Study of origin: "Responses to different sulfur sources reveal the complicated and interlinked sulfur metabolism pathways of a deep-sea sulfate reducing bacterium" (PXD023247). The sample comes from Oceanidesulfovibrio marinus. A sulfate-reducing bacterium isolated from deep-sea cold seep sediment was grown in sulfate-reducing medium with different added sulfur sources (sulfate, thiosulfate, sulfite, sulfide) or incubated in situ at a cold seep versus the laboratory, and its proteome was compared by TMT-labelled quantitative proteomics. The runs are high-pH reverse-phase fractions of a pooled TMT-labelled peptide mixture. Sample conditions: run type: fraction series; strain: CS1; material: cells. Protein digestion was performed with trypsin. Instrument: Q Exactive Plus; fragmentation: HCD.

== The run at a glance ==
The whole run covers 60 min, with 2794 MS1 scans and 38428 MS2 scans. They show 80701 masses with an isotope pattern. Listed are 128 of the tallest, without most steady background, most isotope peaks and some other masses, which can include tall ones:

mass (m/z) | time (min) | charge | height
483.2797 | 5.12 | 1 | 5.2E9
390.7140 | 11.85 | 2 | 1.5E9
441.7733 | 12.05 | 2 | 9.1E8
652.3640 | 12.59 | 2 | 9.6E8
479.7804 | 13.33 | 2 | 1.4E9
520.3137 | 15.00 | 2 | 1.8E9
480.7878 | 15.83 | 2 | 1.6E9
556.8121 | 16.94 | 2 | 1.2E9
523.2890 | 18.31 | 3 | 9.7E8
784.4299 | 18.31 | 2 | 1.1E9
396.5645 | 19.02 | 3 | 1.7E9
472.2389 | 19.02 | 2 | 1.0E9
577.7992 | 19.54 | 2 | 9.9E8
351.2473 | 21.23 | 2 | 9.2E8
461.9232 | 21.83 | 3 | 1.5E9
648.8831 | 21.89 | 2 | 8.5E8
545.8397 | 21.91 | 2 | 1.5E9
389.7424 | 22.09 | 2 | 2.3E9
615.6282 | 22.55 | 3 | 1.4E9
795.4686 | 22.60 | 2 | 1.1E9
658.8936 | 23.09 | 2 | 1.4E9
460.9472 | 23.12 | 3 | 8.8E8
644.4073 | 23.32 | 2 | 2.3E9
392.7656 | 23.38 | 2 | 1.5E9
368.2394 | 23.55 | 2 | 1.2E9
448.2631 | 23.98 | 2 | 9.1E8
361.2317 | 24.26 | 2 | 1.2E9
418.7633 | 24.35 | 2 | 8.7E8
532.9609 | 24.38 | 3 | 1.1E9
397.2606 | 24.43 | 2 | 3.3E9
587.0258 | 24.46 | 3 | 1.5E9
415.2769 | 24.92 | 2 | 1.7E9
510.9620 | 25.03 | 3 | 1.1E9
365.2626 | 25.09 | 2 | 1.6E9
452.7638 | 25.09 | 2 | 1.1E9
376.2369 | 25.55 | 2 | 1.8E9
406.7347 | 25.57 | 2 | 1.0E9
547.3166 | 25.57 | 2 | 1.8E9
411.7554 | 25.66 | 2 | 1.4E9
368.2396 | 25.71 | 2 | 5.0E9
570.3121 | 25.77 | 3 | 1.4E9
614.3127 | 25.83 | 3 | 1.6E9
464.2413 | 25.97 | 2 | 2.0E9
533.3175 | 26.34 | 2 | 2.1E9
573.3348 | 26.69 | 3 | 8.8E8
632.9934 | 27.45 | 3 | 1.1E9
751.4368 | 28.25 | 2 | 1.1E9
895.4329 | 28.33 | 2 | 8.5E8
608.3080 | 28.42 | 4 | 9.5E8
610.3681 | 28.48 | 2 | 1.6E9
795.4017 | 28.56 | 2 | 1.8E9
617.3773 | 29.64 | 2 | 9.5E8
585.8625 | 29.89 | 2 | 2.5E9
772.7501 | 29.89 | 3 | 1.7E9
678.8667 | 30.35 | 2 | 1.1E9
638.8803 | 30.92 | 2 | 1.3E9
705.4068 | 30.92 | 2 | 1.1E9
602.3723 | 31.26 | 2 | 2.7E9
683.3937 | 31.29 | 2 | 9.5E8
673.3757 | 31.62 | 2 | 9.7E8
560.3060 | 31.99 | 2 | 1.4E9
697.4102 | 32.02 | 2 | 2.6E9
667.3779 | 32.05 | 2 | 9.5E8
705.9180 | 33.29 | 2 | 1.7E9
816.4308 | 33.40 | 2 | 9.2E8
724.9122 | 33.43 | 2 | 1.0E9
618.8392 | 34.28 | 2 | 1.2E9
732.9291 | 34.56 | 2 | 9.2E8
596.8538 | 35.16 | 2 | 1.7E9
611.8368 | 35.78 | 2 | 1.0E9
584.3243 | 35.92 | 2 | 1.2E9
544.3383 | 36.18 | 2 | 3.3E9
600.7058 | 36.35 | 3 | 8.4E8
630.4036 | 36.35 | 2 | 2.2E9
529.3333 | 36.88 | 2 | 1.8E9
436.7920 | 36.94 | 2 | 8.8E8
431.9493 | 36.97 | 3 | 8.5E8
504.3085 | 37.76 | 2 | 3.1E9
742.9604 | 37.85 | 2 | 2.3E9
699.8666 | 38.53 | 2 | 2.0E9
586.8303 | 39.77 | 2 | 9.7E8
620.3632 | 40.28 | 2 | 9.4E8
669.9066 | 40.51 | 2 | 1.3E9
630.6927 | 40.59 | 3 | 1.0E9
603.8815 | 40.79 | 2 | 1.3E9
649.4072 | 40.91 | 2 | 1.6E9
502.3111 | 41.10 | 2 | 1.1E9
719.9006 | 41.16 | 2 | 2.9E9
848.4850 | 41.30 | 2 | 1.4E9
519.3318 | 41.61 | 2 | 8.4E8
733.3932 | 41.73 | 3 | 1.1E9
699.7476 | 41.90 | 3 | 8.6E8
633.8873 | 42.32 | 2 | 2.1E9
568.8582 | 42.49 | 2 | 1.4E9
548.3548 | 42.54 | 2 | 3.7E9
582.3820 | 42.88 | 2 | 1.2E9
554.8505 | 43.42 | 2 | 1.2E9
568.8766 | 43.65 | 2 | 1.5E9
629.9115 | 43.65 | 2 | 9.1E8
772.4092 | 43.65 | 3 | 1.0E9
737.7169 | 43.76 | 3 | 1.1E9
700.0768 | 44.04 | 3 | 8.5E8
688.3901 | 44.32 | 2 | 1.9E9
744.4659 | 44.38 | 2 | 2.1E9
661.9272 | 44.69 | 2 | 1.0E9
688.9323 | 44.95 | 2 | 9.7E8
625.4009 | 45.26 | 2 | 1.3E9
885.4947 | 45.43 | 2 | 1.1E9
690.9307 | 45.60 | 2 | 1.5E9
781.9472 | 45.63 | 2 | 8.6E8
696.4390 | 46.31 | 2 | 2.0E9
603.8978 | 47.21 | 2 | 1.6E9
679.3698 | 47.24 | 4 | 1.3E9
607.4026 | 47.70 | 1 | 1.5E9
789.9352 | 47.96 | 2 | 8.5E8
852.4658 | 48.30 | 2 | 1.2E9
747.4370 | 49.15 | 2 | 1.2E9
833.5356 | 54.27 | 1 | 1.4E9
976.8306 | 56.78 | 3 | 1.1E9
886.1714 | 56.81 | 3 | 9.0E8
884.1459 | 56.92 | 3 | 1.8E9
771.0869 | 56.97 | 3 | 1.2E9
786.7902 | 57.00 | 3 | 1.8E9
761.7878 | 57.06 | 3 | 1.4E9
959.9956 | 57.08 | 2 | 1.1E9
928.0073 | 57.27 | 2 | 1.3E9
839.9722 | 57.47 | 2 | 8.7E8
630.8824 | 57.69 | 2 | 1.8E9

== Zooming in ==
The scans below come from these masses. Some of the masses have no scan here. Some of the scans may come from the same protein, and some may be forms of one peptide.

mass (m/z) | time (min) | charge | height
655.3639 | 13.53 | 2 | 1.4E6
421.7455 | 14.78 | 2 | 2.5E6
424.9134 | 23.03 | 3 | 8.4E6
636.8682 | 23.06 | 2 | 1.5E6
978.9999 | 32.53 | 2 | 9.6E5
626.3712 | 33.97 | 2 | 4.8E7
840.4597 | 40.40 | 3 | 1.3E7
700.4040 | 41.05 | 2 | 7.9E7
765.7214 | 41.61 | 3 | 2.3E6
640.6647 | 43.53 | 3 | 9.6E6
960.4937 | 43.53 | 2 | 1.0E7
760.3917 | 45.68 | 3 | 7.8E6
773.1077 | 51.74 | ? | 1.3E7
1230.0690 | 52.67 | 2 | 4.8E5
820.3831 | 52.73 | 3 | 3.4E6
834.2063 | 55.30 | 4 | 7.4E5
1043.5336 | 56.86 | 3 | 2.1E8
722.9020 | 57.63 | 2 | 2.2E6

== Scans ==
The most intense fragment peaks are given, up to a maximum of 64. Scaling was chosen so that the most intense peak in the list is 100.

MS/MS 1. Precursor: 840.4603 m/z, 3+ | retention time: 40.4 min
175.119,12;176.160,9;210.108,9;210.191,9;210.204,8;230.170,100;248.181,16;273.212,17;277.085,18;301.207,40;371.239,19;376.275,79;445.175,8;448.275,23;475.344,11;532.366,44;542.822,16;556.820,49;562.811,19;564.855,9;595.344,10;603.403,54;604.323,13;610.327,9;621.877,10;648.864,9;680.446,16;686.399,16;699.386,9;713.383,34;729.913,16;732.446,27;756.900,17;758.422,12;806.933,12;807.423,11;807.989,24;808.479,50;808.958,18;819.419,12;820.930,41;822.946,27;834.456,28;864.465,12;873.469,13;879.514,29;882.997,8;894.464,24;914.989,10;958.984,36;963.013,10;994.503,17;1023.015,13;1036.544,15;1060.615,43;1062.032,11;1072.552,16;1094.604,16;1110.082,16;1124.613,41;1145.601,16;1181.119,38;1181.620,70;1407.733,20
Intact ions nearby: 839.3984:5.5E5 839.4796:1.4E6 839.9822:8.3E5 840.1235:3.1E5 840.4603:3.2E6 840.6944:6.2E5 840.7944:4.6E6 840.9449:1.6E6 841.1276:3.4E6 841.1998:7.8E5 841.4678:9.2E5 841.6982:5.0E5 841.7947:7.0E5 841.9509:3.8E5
Matched peaks: y1+ +K[+229.1629] at 376.275, y2+ +V at 475.344, y3+ +G at 532.366, y4+ +A at 603.403, y5+ +E at 732.446, y6+ +F at 879.514, y8+ +SQ at 1094.604, y11+ +PSE at 1407.733, y12++ +K[+229.1629] at 882.997, y13++ +C[+57.0215] at 963.013, y14++ +F at 1036.544, y15++ +F at 1110.082, b1+ +[+229.1629]-A at 301.207, b2+ +F at 448.275, b3+ +F at 595.344, b5++ +C[+57.0215]K[+229.1629] at 556.820, b7++ +PS at 648.864, b8++ +E at 713.383, b9++ +S at 756.900, b10++ +Q at 820.930, b11++ +F at 894.464, b12++ +E at 958.984, b13++ +A at 994.503, b14++ +G at 1023.015, b15++ +V at 1072.552, a1+ at 273.212, precursor-H2O+++ at 834.456, cleaved tag at 230.170
Match: [+229.1629]-AFFC[+57.0215]K[+229.1629]PSESQFEAGVK[+229.1629]
Certainty: almost certain
From: Monovalent cation/H+ antiporter subunit D family protein (DQK91_07870, A0A6P1ZK62)

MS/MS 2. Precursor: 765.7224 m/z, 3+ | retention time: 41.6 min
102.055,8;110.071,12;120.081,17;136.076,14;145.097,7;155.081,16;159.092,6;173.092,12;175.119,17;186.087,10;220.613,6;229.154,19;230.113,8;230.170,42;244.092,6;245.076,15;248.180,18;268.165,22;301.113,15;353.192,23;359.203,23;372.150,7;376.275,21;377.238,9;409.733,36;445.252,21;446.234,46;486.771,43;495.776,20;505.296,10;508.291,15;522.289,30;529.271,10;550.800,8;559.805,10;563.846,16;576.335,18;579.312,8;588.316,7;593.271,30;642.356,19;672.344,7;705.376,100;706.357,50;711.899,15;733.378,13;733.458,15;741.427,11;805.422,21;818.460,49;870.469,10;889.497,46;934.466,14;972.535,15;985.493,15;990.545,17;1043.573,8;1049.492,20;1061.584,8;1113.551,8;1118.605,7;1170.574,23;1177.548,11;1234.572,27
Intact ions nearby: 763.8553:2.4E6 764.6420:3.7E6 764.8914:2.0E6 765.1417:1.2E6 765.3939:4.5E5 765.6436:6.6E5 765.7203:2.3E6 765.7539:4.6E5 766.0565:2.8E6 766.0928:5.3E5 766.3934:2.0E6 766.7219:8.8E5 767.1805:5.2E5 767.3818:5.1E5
Matched peaks: y1+ +R at 175.119, y3+ +PS at 359.203, y4+ +S at 446.234, y5+ +M[+15.9949] at 593.271, y6+ +L at 706.357, y7+ +V at 805.422, y8+ +E at 934.466, y9+ +D at 1049.492, y11+ +GA at 1177.548, y12+ +G at 1234.572, b1+ +[+229.1629]-F at 377.238, b2+ +Q at 505.296, b3+ +A at 576.335, b4+ +E at 705.376, b5+ +L at 818.460, b6+ +A at 889.497, b7+ +T at 990.545, b8+ +A at 1061.584, b9+ +G at 1118.605, y5-CH4SO+ at 529.271, y6-CH4SO+ at 642.356, y7-CH4SO+ at 741.427, y8-CH4SO+ at 870.469, y9-CH4SO+ at 985.493, y11-CH4SO+ at 1113.551, y12-CH4SO+ at 1170.574, b7-H2O+ at 972.535, b8-H2O+ at 1043.573, internal-AT-CO at 145.097, internal-AT-H2O at 155.081, internal-AT at 173.092, internal-AGG at 186.087, internal-TAG at 230.113, internal-GAD at 244.092, internal-DE at 245.076, internal-GGAD at 301.113, imm E at 102.055, imm F at 120.081, cleaved tag at 230.170
Match: [+229.1629]-FQAELATAGGADEVLM[+15.9949]SPSR
Certainty: almost certain
From: Alcohol dehydrogenase (DQK91_13180, A0A6P1ZFD1)

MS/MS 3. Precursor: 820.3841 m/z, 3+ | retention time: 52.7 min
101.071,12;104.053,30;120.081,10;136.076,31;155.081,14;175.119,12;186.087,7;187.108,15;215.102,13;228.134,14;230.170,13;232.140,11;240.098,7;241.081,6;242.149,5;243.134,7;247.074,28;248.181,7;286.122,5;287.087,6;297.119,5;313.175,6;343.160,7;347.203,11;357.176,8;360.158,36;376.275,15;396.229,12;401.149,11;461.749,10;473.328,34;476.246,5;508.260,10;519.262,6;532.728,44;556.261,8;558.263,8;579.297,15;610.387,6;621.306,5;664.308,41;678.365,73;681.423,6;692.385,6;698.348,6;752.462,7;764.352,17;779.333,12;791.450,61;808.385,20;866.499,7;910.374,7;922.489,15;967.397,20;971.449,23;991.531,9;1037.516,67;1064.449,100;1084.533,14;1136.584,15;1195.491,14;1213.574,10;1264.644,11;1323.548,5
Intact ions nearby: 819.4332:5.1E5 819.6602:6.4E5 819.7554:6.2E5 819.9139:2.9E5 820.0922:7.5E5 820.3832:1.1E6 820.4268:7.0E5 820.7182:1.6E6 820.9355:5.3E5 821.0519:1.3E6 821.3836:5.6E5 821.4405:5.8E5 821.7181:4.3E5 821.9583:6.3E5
Matched peaks: y1+ +R at 175.119, y3+ +AT at 347.203, y4+ +E at 476.246, y6+ +GM at 664.308, y7+ +D at 779.333, y8+ +M at 910.374, y9+ +G at 967.397, y10+ +P at 1064.449, y10++ at 532.728, y11+ +M at 1195.491, y12+ +Q at 1323.548, b2+ +[+229.1629]-YD at 508.260, b3+ +A at 579.297, b4+ +V at 678.365, b5+ +L at 791.450, b6+ +M at 922.489, b7+ +D at 1037.516, b8+ +V at 1136.584, b9+ +Q at 1264.644, internal-PG at 155.081, internal-DV-CO at 187.108, internal-DV at 215.102, internal-VQ at 228.134, internal-MD at 247.074, internal-MPG at 286.122, internal-DVQ at 343.160, internal-LMD at 360.158, internal-PGMD at 401.149, imm Q at 101.071, imm M at 104.053, imm Y at 136.076, cleaved tag at 230.170
Match: [+229.1629]-YDAVLMDVQMPGMDGMEATR
Certainty: almost certain
From: histidine kinase (E8L03_18390, A0ABX6NKW9)

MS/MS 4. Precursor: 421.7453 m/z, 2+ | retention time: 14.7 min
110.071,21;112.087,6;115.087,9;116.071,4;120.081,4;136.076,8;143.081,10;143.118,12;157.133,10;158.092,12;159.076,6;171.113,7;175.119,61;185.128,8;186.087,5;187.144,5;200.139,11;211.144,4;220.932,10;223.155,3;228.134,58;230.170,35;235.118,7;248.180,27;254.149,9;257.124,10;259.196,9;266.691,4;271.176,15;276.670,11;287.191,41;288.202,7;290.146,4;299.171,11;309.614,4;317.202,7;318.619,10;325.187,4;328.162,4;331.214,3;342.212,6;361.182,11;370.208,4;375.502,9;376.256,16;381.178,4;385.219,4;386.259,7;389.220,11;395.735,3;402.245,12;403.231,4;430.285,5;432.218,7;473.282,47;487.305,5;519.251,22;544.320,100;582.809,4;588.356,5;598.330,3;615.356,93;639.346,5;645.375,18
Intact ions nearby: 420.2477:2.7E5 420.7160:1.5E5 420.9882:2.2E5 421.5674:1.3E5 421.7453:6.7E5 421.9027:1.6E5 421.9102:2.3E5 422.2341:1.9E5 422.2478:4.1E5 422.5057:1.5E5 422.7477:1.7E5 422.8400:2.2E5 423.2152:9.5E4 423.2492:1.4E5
Matched peaks: y1+ +R at 175.119, y2+ +L at 288.202, y3+ +N at 402.245, y4+ +A at 473.282, y5+ +A at 544.320, y6+ +A at 615.356, b3+ +GGL at 228.134, b4+ +A at 299.171, b5+ +A at 370.208, y1-NH3+ at 158.092, y2-NH3+ at 271.176, y3-NH3+ at 385.219, y6-NH3+ at 598.330, a3+ at 200.139, a5+ at 342.212, internal-AA-CO at 115.087, internal-AA at 143.081, internal-GL-CO at 143.118, internal-LA-CO at 157.133, internal-GL at 171.113, internal-LA at 185.128, internal-AN at 186.087, internal-AAN at 257.124, internal-AAAN at 328.162, imm R-NH3 at 112.087
Match: GGLAAANLR
Certainty: almost certain
From: Paraslipin (E8L03_07715, A0ABX6NDZ1)

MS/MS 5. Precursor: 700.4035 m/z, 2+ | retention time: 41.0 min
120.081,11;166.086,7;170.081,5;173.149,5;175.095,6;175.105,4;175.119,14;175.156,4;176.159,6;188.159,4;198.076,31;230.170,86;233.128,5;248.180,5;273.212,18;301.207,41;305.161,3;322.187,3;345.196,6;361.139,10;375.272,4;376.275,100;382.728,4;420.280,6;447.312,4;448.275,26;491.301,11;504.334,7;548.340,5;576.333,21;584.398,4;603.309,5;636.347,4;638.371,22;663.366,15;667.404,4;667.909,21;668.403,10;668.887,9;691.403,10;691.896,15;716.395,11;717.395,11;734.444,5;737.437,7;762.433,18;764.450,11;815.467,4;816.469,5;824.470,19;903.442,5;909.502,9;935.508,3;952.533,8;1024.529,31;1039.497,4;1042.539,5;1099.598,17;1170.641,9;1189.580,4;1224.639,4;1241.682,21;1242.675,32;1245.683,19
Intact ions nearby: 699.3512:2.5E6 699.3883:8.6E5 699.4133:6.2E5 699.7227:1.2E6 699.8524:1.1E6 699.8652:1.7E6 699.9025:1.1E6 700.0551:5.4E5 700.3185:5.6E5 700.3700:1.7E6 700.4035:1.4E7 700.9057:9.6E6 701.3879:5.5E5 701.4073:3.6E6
Matched peaks: y1+ +K[+229.1629] at 376.275, y2+ +D at 491.301, y3+ +F at 638.371, y4+ +V at 737.437, y5+ +S at 824.470, y6+ +Q at 952.533, y7+ +F at 1099.598, b1+ +[+229.1629]-A at 301.207, b2+ +F at 448.275, b3+ +Q at 576.333, b4+ +S at 663.366, b5+ +V at 762.433, b6+ +F at 909.502, b7+ +D at 1024.529, y6-NH3+ at 935.508, a1+ at 273.212, a2+ at 420.280, a3+ at 548.340, precursor-H2O++ at 691.403, imm F at 120.081, cleaved tag at 230.170
Match: [+229.1629]-AFQSVFDK[+229.1629]
Certainty: almost certain
From: Alcohol dehydrogenase (DQK91_13180, A0A6P1ZFD1)

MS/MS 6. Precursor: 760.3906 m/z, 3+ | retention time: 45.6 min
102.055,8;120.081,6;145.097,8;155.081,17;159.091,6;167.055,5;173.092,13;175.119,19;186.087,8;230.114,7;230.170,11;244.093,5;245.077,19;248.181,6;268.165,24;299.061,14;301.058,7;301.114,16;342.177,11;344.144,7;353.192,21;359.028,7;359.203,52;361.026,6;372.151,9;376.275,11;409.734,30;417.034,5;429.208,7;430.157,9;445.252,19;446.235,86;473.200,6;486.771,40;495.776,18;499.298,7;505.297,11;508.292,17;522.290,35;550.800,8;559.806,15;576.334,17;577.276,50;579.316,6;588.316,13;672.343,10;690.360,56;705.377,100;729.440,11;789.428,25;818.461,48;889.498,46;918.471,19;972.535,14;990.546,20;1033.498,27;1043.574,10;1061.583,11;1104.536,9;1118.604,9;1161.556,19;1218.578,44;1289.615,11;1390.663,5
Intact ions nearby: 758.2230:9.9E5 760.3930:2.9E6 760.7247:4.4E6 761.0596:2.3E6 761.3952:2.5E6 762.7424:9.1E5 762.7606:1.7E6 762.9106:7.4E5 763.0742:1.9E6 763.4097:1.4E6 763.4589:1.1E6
Compared with scan 2, this peptide measures about 16.00 Da lighter. The peaks in common include that scan's b5+, b6+, b7+, b8+, b9+, y1+, y3+ and y4+. Shifted by that mass: that scan's y5+ to 577.276, y6+ to 690.360, y7+ to 789.428, y8+ to 918.471, y9+ to 1033.498.
Matched peaks: y1+ +R at 175.119, y3+ +PS at 359.203, y4+ +S at 446.235, y5+ +M at 577.276, y6+ +L at 690.360, y7+ +V at 789.428, y8+ +E at 918.471, y9+ +D at 1033.498, y10+ +A at 1104.536, y11+ +G at 1161.556, y12+ +G at 1218.578, y13+ +A at 1289.615, y14+ +T at 1390.663, b2+ +[+229.1629]-FQ at 505.297, b3+ +A at 576.334, b4+ +E at 705.377, b5+ +L at 818.461, b6+ +A at 889.498, b7+ +T at 990.546, b8+ +A at 1061.583, b9+ +G at 1118.604, y3-NH3+ at 342.177, y4-NH3+ at 429.208, y6-H2O+ at 672.343, b7-H2O+ at 972.535, b8-H2O+ at 1043.574, internal-AT-CO at 145.097, internal-AT-H2O at 155.081, internal-AT at 173.092, internal-AGG at 186.087, internal-TAG at 230.114, internal-GAD at 244.093, internal-DE at 245.077, internal-GGAD at 301.114, internal-DEV at 344.144, imm E at 102.055, imm F at 120.081, cleaved tag at 230.170
Match: [+229.1629]-FQAELATAGGADEVLMSPSR
Certainty: almost certain
From: Alcohol dehydrogenase (DQK91_13180, A0A6P1ZFD1)

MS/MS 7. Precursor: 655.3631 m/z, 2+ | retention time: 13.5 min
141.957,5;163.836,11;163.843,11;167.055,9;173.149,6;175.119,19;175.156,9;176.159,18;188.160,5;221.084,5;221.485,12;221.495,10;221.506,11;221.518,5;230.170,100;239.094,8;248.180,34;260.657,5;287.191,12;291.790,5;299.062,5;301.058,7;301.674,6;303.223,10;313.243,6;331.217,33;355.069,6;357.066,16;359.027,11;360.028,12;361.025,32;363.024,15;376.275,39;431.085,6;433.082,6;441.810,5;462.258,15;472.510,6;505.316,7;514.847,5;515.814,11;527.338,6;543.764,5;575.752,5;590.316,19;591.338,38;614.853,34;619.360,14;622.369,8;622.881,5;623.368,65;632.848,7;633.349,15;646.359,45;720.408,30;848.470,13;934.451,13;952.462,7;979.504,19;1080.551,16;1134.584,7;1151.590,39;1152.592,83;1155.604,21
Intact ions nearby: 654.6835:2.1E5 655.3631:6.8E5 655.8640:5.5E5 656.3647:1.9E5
Matched peaks: y1+ +K[+229.1629] at 376.275, y2+ +E at 505.316, y3+ +N at 619.360, y4+ +T at 720.408, y5+ +Q at 848.470, y6+ +M at 979.504, b1+ +[+229.1629]-T at 331.217, b2+ +M at 462.258, b3+ +Q at 590.316, b6+ +TNE at 934.451, a1+ at 303.223, precursor-H2O++ at 646.359, cleaved tag at 230.170
Match: [+229.1629]-TMQTNEK[+229.1629]
Certainty: almost certain
From: histidine kinase (E8L03_18390, A0ABX6NKW9)

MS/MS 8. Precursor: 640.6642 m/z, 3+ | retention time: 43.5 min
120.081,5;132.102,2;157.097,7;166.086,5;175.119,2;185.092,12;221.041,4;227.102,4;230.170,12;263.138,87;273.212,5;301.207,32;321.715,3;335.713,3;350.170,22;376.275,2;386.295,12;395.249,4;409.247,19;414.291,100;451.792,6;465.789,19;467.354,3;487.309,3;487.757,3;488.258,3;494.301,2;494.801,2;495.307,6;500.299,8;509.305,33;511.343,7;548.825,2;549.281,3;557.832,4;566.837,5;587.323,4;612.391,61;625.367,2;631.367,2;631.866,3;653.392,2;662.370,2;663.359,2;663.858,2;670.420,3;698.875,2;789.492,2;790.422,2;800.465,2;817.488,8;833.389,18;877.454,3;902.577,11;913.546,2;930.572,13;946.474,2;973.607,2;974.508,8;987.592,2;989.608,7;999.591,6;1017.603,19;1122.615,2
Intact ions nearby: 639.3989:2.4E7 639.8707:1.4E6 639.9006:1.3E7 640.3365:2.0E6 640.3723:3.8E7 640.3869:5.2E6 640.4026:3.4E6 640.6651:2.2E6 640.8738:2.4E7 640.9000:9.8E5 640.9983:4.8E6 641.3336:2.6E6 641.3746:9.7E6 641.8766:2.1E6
Matched peaks: y1+ +R at 175.119, y4+ +C[+57.0215]IT at 549.281, y5+ +I at 662.370, y6+ +Q at 790.422, y7+ +S at 877.454, y8+ +P at 974.508, y8++ at 487.757, b2+ +[+229.1629]-EE at 488.258, b3+ +V at 587.323, b5+ +MD at 833.389, b6+ +I at 946.474, cleaved tag at 230.170
Match: [+229.1629]-EEVMDIPSQIC[+57.0215]ITR
Certainty: highly likely
From: Paraslipin (E8L03_07715, A0ABX6NDZ1)

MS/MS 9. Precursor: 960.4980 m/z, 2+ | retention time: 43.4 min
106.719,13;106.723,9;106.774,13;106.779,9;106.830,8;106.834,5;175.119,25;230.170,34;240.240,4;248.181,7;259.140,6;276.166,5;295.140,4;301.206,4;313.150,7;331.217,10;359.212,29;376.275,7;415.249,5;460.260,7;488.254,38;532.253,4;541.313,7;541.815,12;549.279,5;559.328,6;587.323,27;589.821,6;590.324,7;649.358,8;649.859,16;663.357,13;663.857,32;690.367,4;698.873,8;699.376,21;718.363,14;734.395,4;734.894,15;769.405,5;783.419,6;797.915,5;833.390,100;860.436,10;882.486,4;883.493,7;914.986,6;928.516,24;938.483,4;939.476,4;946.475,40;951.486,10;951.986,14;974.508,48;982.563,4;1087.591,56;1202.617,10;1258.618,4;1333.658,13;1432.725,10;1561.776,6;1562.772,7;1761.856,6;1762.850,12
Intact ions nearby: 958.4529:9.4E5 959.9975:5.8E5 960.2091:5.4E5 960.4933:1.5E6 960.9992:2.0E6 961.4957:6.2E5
The same neutral mass as scan 8, in a different charge state and at about the same time. Shared peaks include scan 8's b2+, b3+, b5+, b6+, y1+, y4+ and y8+.
Matched peaks: y1+ +R at 175.119, y2+ +T at 276.166, y4+ +C[+57.0215]I at 549.279, y8+ at 974.508, y9+ +I at 1087.591, y10+ +D at 1202.617, y11+ +M at 1333.658, y12+ +V at 1432.725, y13+ +E at 1561.776, b1+ +[+229.1629]-E at 359.212, b2+ +E at 488.254, b3+ +V at 587.323, b4+ +M at 718.363, b5+ +D at 833.390, b6+ +I at 946.475, b9+ +PSQ at 1258.618, y2-NH3+ at 259.140, y4-NH3+ at 532.253, y7-NH3+ at 860.436, a1+ at 331.217, a2+ at 460.260, a3+ at 559.328, a4+ at 690.367, precursor-H2O++ at 951.486, precursor-NH3++ at 951.986, internal-PSQ-H2O at 295.140, internal-PSQ at 313.150, cleaved tag at 230.170, y13+ isotope at 1562.772
Match: [+229.1629]-EEVMDIPSQIC[+57.0215]ITR
Certainty: almost certain
From: Paraslipin (E8L03_07715, A0ABX6NDZ1)

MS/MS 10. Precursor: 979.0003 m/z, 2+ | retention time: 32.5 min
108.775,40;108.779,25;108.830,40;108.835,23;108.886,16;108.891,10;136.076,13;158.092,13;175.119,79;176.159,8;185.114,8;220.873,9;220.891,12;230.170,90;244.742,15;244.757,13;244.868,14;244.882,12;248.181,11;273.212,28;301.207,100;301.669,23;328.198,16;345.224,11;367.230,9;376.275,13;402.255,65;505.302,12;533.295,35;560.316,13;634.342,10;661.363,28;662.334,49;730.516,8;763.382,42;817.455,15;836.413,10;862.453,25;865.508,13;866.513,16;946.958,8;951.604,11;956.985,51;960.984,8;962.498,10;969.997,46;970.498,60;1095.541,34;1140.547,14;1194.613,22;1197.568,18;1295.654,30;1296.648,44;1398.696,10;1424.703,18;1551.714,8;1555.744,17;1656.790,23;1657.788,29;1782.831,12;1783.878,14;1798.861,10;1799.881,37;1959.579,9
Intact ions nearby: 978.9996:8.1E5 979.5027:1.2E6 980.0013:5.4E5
Matched peaks: y1+ +R at 175.119, y3+ +GI at 345.224, y5+ +SQ at 560.316, y6+ +T at 661.363, y8+ +GV at 817.455, y10+ +DY at 1095.541, y11+ +V at 1194.613, y12+ +T at 1295.654, y13+ +E at 1424.703, y14+ +M at 1555.744, y15+ +T at 1656.790, b1+ +[+229.1629]-A at 301.207, b2+ +T at 402.255, b3+ +M at 533.295, b4+ +E at 662.334, b5+ +T at 763.382, b6+ +V at 862.453, b8+ +DY at 1140.547, b9+ +G at 1197.568, y1-NH3+ at 158.092, y3-NH3+ at 328.198, y9-H2O+ at 962.498, a1+ at 273.212, a3+ at 505.302, a4+ at 634.342, precursor-H2O++ at 969.997, imm Y at 136.076, cleaved tag at 230.170, precursor-H2O++ isotope at 970.498, y12+ isotope at 1296.648, y15+ isotope at 1657.788
Match: [+229.1629]-ATMETVDYGVTSQGIR
Certainty: almost certain
From: Uncharacterized protein (DQK91_20490, A0A6P1ZC97)

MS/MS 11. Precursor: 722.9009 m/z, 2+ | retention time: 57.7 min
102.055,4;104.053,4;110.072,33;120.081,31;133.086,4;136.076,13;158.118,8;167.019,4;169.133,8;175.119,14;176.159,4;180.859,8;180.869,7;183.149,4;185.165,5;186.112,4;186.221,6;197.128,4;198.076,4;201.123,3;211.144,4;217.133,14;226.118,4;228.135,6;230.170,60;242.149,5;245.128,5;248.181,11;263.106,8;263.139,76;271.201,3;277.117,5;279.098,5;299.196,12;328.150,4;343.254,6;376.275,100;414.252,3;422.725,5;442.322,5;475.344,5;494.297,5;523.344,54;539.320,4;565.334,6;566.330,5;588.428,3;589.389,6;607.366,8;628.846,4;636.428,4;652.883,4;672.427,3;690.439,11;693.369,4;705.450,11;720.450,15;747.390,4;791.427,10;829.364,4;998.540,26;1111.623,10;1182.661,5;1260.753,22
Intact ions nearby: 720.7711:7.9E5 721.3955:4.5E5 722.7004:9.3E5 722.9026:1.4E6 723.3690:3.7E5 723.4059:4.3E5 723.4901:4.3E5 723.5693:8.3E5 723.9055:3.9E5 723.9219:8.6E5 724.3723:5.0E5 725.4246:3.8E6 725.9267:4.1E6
Matched peaks: y2+ +PF at 263.139, b3+ +[+229.1629]-YTL at 607.366, b4+ +L at 720.450, b6+ +YD at 998.540, b7+ +L at 1111.623, b8+ +A at 1182.661, y2-H2O+ at 245.128, imm F at 120.081, imm Y at 136.076, cleaved tag at 230.170
Match: [+229.1629]-YTLLYDLAPF
Certainty: almost certain
From: histidine kinase (E8L03_18390, A0ABX6NKW9)

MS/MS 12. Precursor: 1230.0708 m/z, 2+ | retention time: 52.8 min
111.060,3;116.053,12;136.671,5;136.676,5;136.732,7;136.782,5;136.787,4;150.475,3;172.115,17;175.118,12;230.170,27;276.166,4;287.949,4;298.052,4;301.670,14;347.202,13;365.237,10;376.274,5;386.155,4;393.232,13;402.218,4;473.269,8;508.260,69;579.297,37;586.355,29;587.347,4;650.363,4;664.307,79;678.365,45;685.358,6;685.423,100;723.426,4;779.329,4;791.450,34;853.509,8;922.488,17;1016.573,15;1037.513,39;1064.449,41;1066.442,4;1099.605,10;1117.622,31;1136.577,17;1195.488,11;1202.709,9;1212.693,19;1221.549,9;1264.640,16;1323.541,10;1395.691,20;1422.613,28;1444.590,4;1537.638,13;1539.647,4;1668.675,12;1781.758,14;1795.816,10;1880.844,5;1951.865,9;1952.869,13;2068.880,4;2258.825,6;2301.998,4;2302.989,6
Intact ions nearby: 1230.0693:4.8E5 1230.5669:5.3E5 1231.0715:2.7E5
Same neutral mass as scan 3, in a different charge state and at about the same time. Shared peaks include that scan's b9+, y1+, y3+, y6+, y7+, y10+, y11+ and y12+.
Matched peaks: y1+ +R at 175.118, y2+ +T at 276.166, y3+ +A at 347.202, y6+ +GME at 664.307, y7+ +D at 779.329, y10+ +PGM at 1064.449, y11+ +M at 1195.488, y12+ +Q at 1323.541, y13+ +V at 1422.613, y14+ +D at 1537.638, y15+ +M at 1668.675, y16+ +L at 1781.758, y17+ +V at 1880.844, y18+ +A at 1951.865, b1+ +[+229.1629]-Y at 393.232, b2+ +D at 508.260, b3+ +A at 579.297, b4+ +V at 678.365, b5+ +L at 791.450, b6+ +M at 922.488, b7+ +D at 1037.513, b8+ +V at 1136.577, b9+ +Q at 1264.640, b10+ +M at 1395.691, b14+ at 1795.816, a1+ at 365.237, precursor-NH3++ at 1221.549, cleaved tag at 230.170, y18+ isotope at 1952.869
Match: [+229.1629]-YDAVLMDVQMPGMDGMEATR
Certainty: almost certain
From: histidine kinase (E8L03_18390, A0ABX6NKW9)

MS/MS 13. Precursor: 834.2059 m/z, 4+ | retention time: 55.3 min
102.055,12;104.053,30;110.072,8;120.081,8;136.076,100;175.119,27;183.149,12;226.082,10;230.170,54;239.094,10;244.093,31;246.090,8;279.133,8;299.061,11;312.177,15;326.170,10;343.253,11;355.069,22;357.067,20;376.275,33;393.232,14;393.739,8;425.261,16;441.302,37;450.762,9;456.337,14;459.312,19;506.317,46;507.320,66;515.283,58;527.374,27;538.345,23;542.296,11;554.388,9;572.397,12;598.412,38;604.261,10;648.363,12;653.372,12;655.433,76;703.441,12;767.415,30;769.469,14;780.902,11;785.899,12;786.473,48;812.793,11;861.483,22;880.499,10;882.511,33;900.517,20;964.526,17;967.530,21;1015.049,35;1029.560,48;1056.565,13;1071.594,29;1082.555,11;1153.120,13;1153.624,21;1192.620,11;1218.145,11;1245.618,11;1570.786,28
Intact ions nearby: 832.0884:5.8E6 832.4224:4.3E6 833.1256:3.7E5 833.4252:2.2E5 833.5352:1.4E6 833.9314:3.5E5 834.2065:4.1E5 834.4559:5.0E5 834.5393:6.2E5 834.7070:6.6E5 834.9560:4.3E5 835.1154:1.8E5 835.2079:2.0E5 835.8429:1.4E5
Matched peaks: y1+ +R at 175.119, y2+ +H at 312.177, y3+ +L at 425.261, y4+ +I at 538.345, y5+ +D at 653.372, y6+ +N at 767.415, y7+ +L at 880.499, y8+ +S at 967.530, y9+ +D at 1082.555, y10+ +Y at 1245.618, y13+ +PID at 1570.786, y13++ at 785.899, y14++ +K[+229.1629] at 964.526, y15++ +T at 1015.049, y16++ +L at 1071.594, y17++ +Y at 1153.120, b1+ +[+229.1629]-I at 343.253, b2+ +L at 456.337, b3+ +A at 527.374, b4+ +A at 598.412, b5+ +G at 655.433, b6+ +M at 786.473, b7+ +N at 900.517, b8+ +E at 1029.560, b9+ +Y at 1192.620, b12++ +LTK[+229.1629] at 882.511, internal-NE-H2O at 226.082, internal-NE at 244.093, internal-MN at 246.090, internal-PID at 326.170, internal-TK[+229.1629]-H2O at 441.302, internal-TK[+229.1629] at 459.312, internal-LTK[+229.1629]-H2O at 554.388, internal-LTK[+229.1629] at 572.397, internal-PIDYD at 604.261, imm E at 102.055, imm M at 104.053, imm H at 110.072, imm Y at 136.076, cleaved tag at 230.170, y17++ isotope at 1153.624
Match: [+229.1629]-ILAAGMNEYLTK[+229.1629]PIDYDSLNDILHR
Certainty: almost certain
From: histidine kinase (E8L03_18390, A0ABX6NKW9)

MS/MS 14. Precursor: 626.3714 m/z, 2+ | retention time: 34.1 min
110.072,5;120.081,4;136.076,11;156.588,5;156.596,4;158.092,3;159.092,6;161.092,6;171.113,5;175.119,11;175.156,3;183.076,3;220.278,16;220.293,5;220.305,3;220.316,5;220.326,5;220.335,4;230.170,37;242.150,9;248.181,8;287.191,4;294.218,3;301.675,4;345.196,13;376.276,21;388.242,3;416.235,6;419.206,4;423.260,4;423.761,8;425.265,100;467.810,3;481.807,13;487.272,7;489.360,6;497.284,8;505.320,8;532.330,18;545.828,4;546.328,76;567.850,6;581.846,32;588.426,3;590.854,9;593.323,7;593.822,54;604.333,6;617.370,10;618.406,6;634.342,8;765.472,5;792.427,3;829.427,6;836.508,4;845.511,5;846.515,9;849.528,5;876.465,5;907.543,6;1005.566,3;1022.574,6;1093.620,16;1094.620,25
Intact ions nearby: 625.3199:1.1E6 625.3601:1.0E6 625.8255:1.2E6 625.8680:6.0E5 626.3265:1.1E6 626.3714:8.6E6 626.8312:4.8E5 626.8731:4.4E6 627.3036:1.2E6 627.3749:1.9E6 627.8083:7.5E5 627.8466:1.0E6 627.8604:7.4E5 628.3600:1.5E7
Matched peaks: y1+ +K[+229.1629] at 376.276, y2+ +E at 505.320, y3+ +L at 618.406, y4+ +F at 765.472, y5+ +A at 836.508, y6+ +A at 907.543, b1+ +[+229.1629]-D at 345.196, b2+ +A at 416.235, b3+ +A at 487.272, b4+ +F at 634.342, b6+ +LE at 876.465, a2+ at 388.242, precursor-H2O++ at 617.370, imm F at 120.081, cleaved tag at 230.170
Match: [+229.1629]-DAAFLEK[+229.1629]
Certainty: highly likely
From: 1-deoxy-D-xylulose 5-phosphate reductoisomerase (dxr, A0ABX6NEX3)

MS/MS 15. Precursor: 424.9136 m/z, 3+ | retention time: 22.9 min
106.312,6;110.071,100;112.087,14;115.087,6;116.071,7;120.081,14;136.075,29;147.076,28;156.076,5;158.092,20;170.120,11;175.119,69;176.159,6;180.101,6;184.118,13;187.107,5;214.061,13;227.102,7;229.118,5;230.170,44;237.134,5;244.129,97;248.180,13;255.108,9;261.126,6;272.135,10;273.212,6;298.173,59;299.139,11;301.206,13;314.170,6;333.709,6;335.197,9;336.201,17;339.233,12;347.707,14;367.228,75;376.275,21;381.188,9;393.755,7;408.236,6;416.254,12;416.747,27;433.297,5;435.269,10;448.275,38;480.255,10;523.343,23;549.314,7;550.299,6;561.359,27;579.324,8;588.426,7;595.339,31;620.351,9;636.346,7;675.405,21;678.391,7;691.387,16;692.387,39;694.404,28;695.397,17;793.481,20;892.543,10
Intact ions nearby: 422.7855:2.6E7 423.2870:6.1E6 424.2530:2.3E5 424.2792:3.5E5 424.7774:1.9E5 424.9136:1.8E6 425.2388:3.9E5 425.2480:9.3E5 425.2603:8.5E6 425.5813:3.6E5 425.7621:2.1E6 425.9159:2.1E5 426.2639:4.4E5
Matched peaks: y1+ +Q at 147.076, y2+ +P at 244.129, y3+ +H at 381.188, y4+ +V at 480.255, y5+ +V at 579.324, y6+ +V at 678.391, b1+ +[+229.1629]-H at 367.228, b1++ at 184.118, b3+ +ID at 595.339, b3++ at 298.173, b4+ +V at 694.404, b4++ at 347.707, b5+ +V at 793.481, b6+ +V at 892.543, y2-NH3+ at 227.102, a1+ at 339.233, internal-ID at 229.118, internal-VH at 237.134, internal-DVV at 314.170, internal-VVH at 336.201, internal-VVVH at 435.269, imm H at 110.071, cleaved tag at 230.170
Match: [+229.1629]-HIDVVVHPQ
Certainty: almost certain
From: 1-deoxy-D-xylulose 5-phosphate reductoisomerase (dxr, A0ABX6NEX3)

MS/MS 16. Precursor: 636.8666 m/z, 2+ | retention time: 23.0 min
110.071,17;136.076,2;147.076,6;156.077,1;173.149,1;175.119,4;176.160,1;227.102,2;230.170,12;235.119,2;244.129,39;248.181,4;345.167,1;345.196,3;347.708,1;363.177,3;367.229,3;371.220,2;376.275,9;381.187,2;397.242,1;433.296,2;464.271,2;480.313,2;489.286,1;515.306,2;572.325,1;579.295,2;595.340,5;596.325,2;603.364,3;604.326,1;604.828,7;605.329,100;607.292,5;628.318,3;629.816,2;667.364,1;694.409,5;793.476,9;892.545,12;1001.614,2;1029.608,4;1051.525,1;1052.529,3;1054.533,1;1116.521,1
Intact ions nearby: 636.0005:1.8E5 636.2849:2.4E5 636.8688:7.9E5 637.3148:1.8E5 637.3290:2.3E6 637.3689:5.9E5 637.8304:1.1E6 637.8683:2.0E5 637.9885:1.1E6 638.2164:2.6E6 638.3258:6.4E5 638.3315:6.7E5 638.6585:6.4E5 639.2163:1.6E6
The same neutral mass as scan 15, in a different charge state and at about the same time. The peaks in common include scan 15's b3+, b4+, b4++, b5+, b6+, y1+, y2+ and y3+.
Matched peaks: y1+ +Q at 147.076, y2+ +P at 244.129, y3+ +H at 381.187, b1+ +[+229.1629]-H at 367.229, b2+ +I at 480.313, b3+ +D at 595.340, b4+ +V at 694.409, b4++ at 347.708, b5+ +V at 793.476, b5++ at 397.242, b6+ +V at 892.545, b7+ +H at 1029.608, b7++ at 515.306, y2-NH3+ at 227.102, y3-H2O+ at 363.177, a7+ at 1001.614, imm H at 110.071, cleaved tag at 230.170
Match: [+229.1629]-HIDVVVHPQ
Certainty: almost certain
From: 1-deoxy-D-xylulose 5-phosphate reductoisomerase (dxr, A0ABX6NEX3)

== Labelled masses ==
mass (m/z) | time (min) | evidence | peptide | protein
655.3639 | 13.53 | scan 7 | [+229.1629]-TMQTNEK[+229.1629] | histidine kinase (A0ABX6NKW9)
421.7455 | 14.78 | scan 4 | GGLAAANLR | Paraslipin (A0ABX6NDZ1)
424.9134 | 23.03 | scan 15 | [+229.1629]-HIDVVVHPQ | dxr
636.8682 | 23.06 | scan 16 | [+229.1629]-HIDVVVHPQ | dxr
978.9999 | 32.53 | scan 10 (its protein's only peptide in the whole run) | [+229.1629]-ATMETVDYGVTSQGIR | Uncharacterized protein (A0A6P1ZC97) (rests on one peptide)
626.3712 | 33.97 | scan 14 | [+229.1629]-DAAFLEK[+229.1629] | dxr
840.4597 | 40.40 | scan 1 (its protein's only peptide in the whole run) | [+229.1629]-AFFC[+57.0215]K[+229.1629]PSESQFEAGVK[+229.1629] | Monovalent cation/H+ antiporter subunit D family protein (A0A6P1ZK62) (rests on one peptide)
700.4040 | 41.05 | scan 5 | [+229.1629]-AFQSVFDK[+229.1629] | Alcohol dehydrogenase (A0A6P1ZFD1)
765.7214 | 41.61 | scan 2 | [+229.1629]-FQAELATAGGADEVLM[+15.9949]SPSR | Alcohol dehydrogenase (A0A6P1ZFD1)
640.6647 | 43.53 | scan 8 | [+229.1629]-EEVMDIPSQIC[+57.0215]ITR | Paraslipin (A0ABX6NDZ1)
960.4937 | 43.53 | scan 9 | [+229.1629]-EEVMDIPSQIC[+57.0215]ITR | Paraslipin (A0ABX6NDZ1)
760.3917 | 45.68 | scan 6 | [+229.1629]-FQAELATAGGADEVLMSPSR | Alcohol dehydrogenase (A0A6P1ZFD1)
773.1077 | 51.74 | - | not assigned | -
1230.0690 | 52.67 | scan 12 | [+229.1629]-YDAVLMDVQMPGMDGMEATR | histidine kinase (A0ABX6NKW9)
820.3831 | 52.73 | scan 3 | [+229.1629]-YDAVLMDVQMPGMDGMEATR | histidine kinase (A0ABX6NKW9)
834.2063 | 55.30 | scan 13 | [+229.1629]-ILAAGMNEYLTK[+229.1629]PIDYDSLNDILHR | histidine kinase (A0ABX6NKW9)
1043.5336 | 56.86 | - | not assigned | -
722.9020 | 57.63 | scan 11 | [+229.1629]-YTLLYDLAPF | histidine kinase (A0ABX6NKW9)

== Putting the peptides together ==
- Scans 2, 5 and 6: 2 peptides of Alcohol dehydrogenase (DQK91_13180, A0A6P1ZFD1). These scans cover residues 245-264 and 388-395 of its 409 residues.
- Scans 3, 7, 11, 12 and 13: 4 peptides of histidine kinase (E8L03_18390, A0ABX6NKW9). These scans cover residues 83-92, 359-365, 510-529 and 558-582 of its 587 residues.
- Scans 4, 8 and 9: 2 peptides of Paraslipin (E8L03_07715, A0ABX6NDZ1). These scans cover residues 66-79 and 254-262 of its 310 residues.
- Scans 14, 15 and 16: 2 peptides of 1-deoxy-D-xylulose 5-phosphate reductoisomerase (dxr, A0ABX6NEX3). These scans cover residues 202-208 and 253-261 of its 409 residues.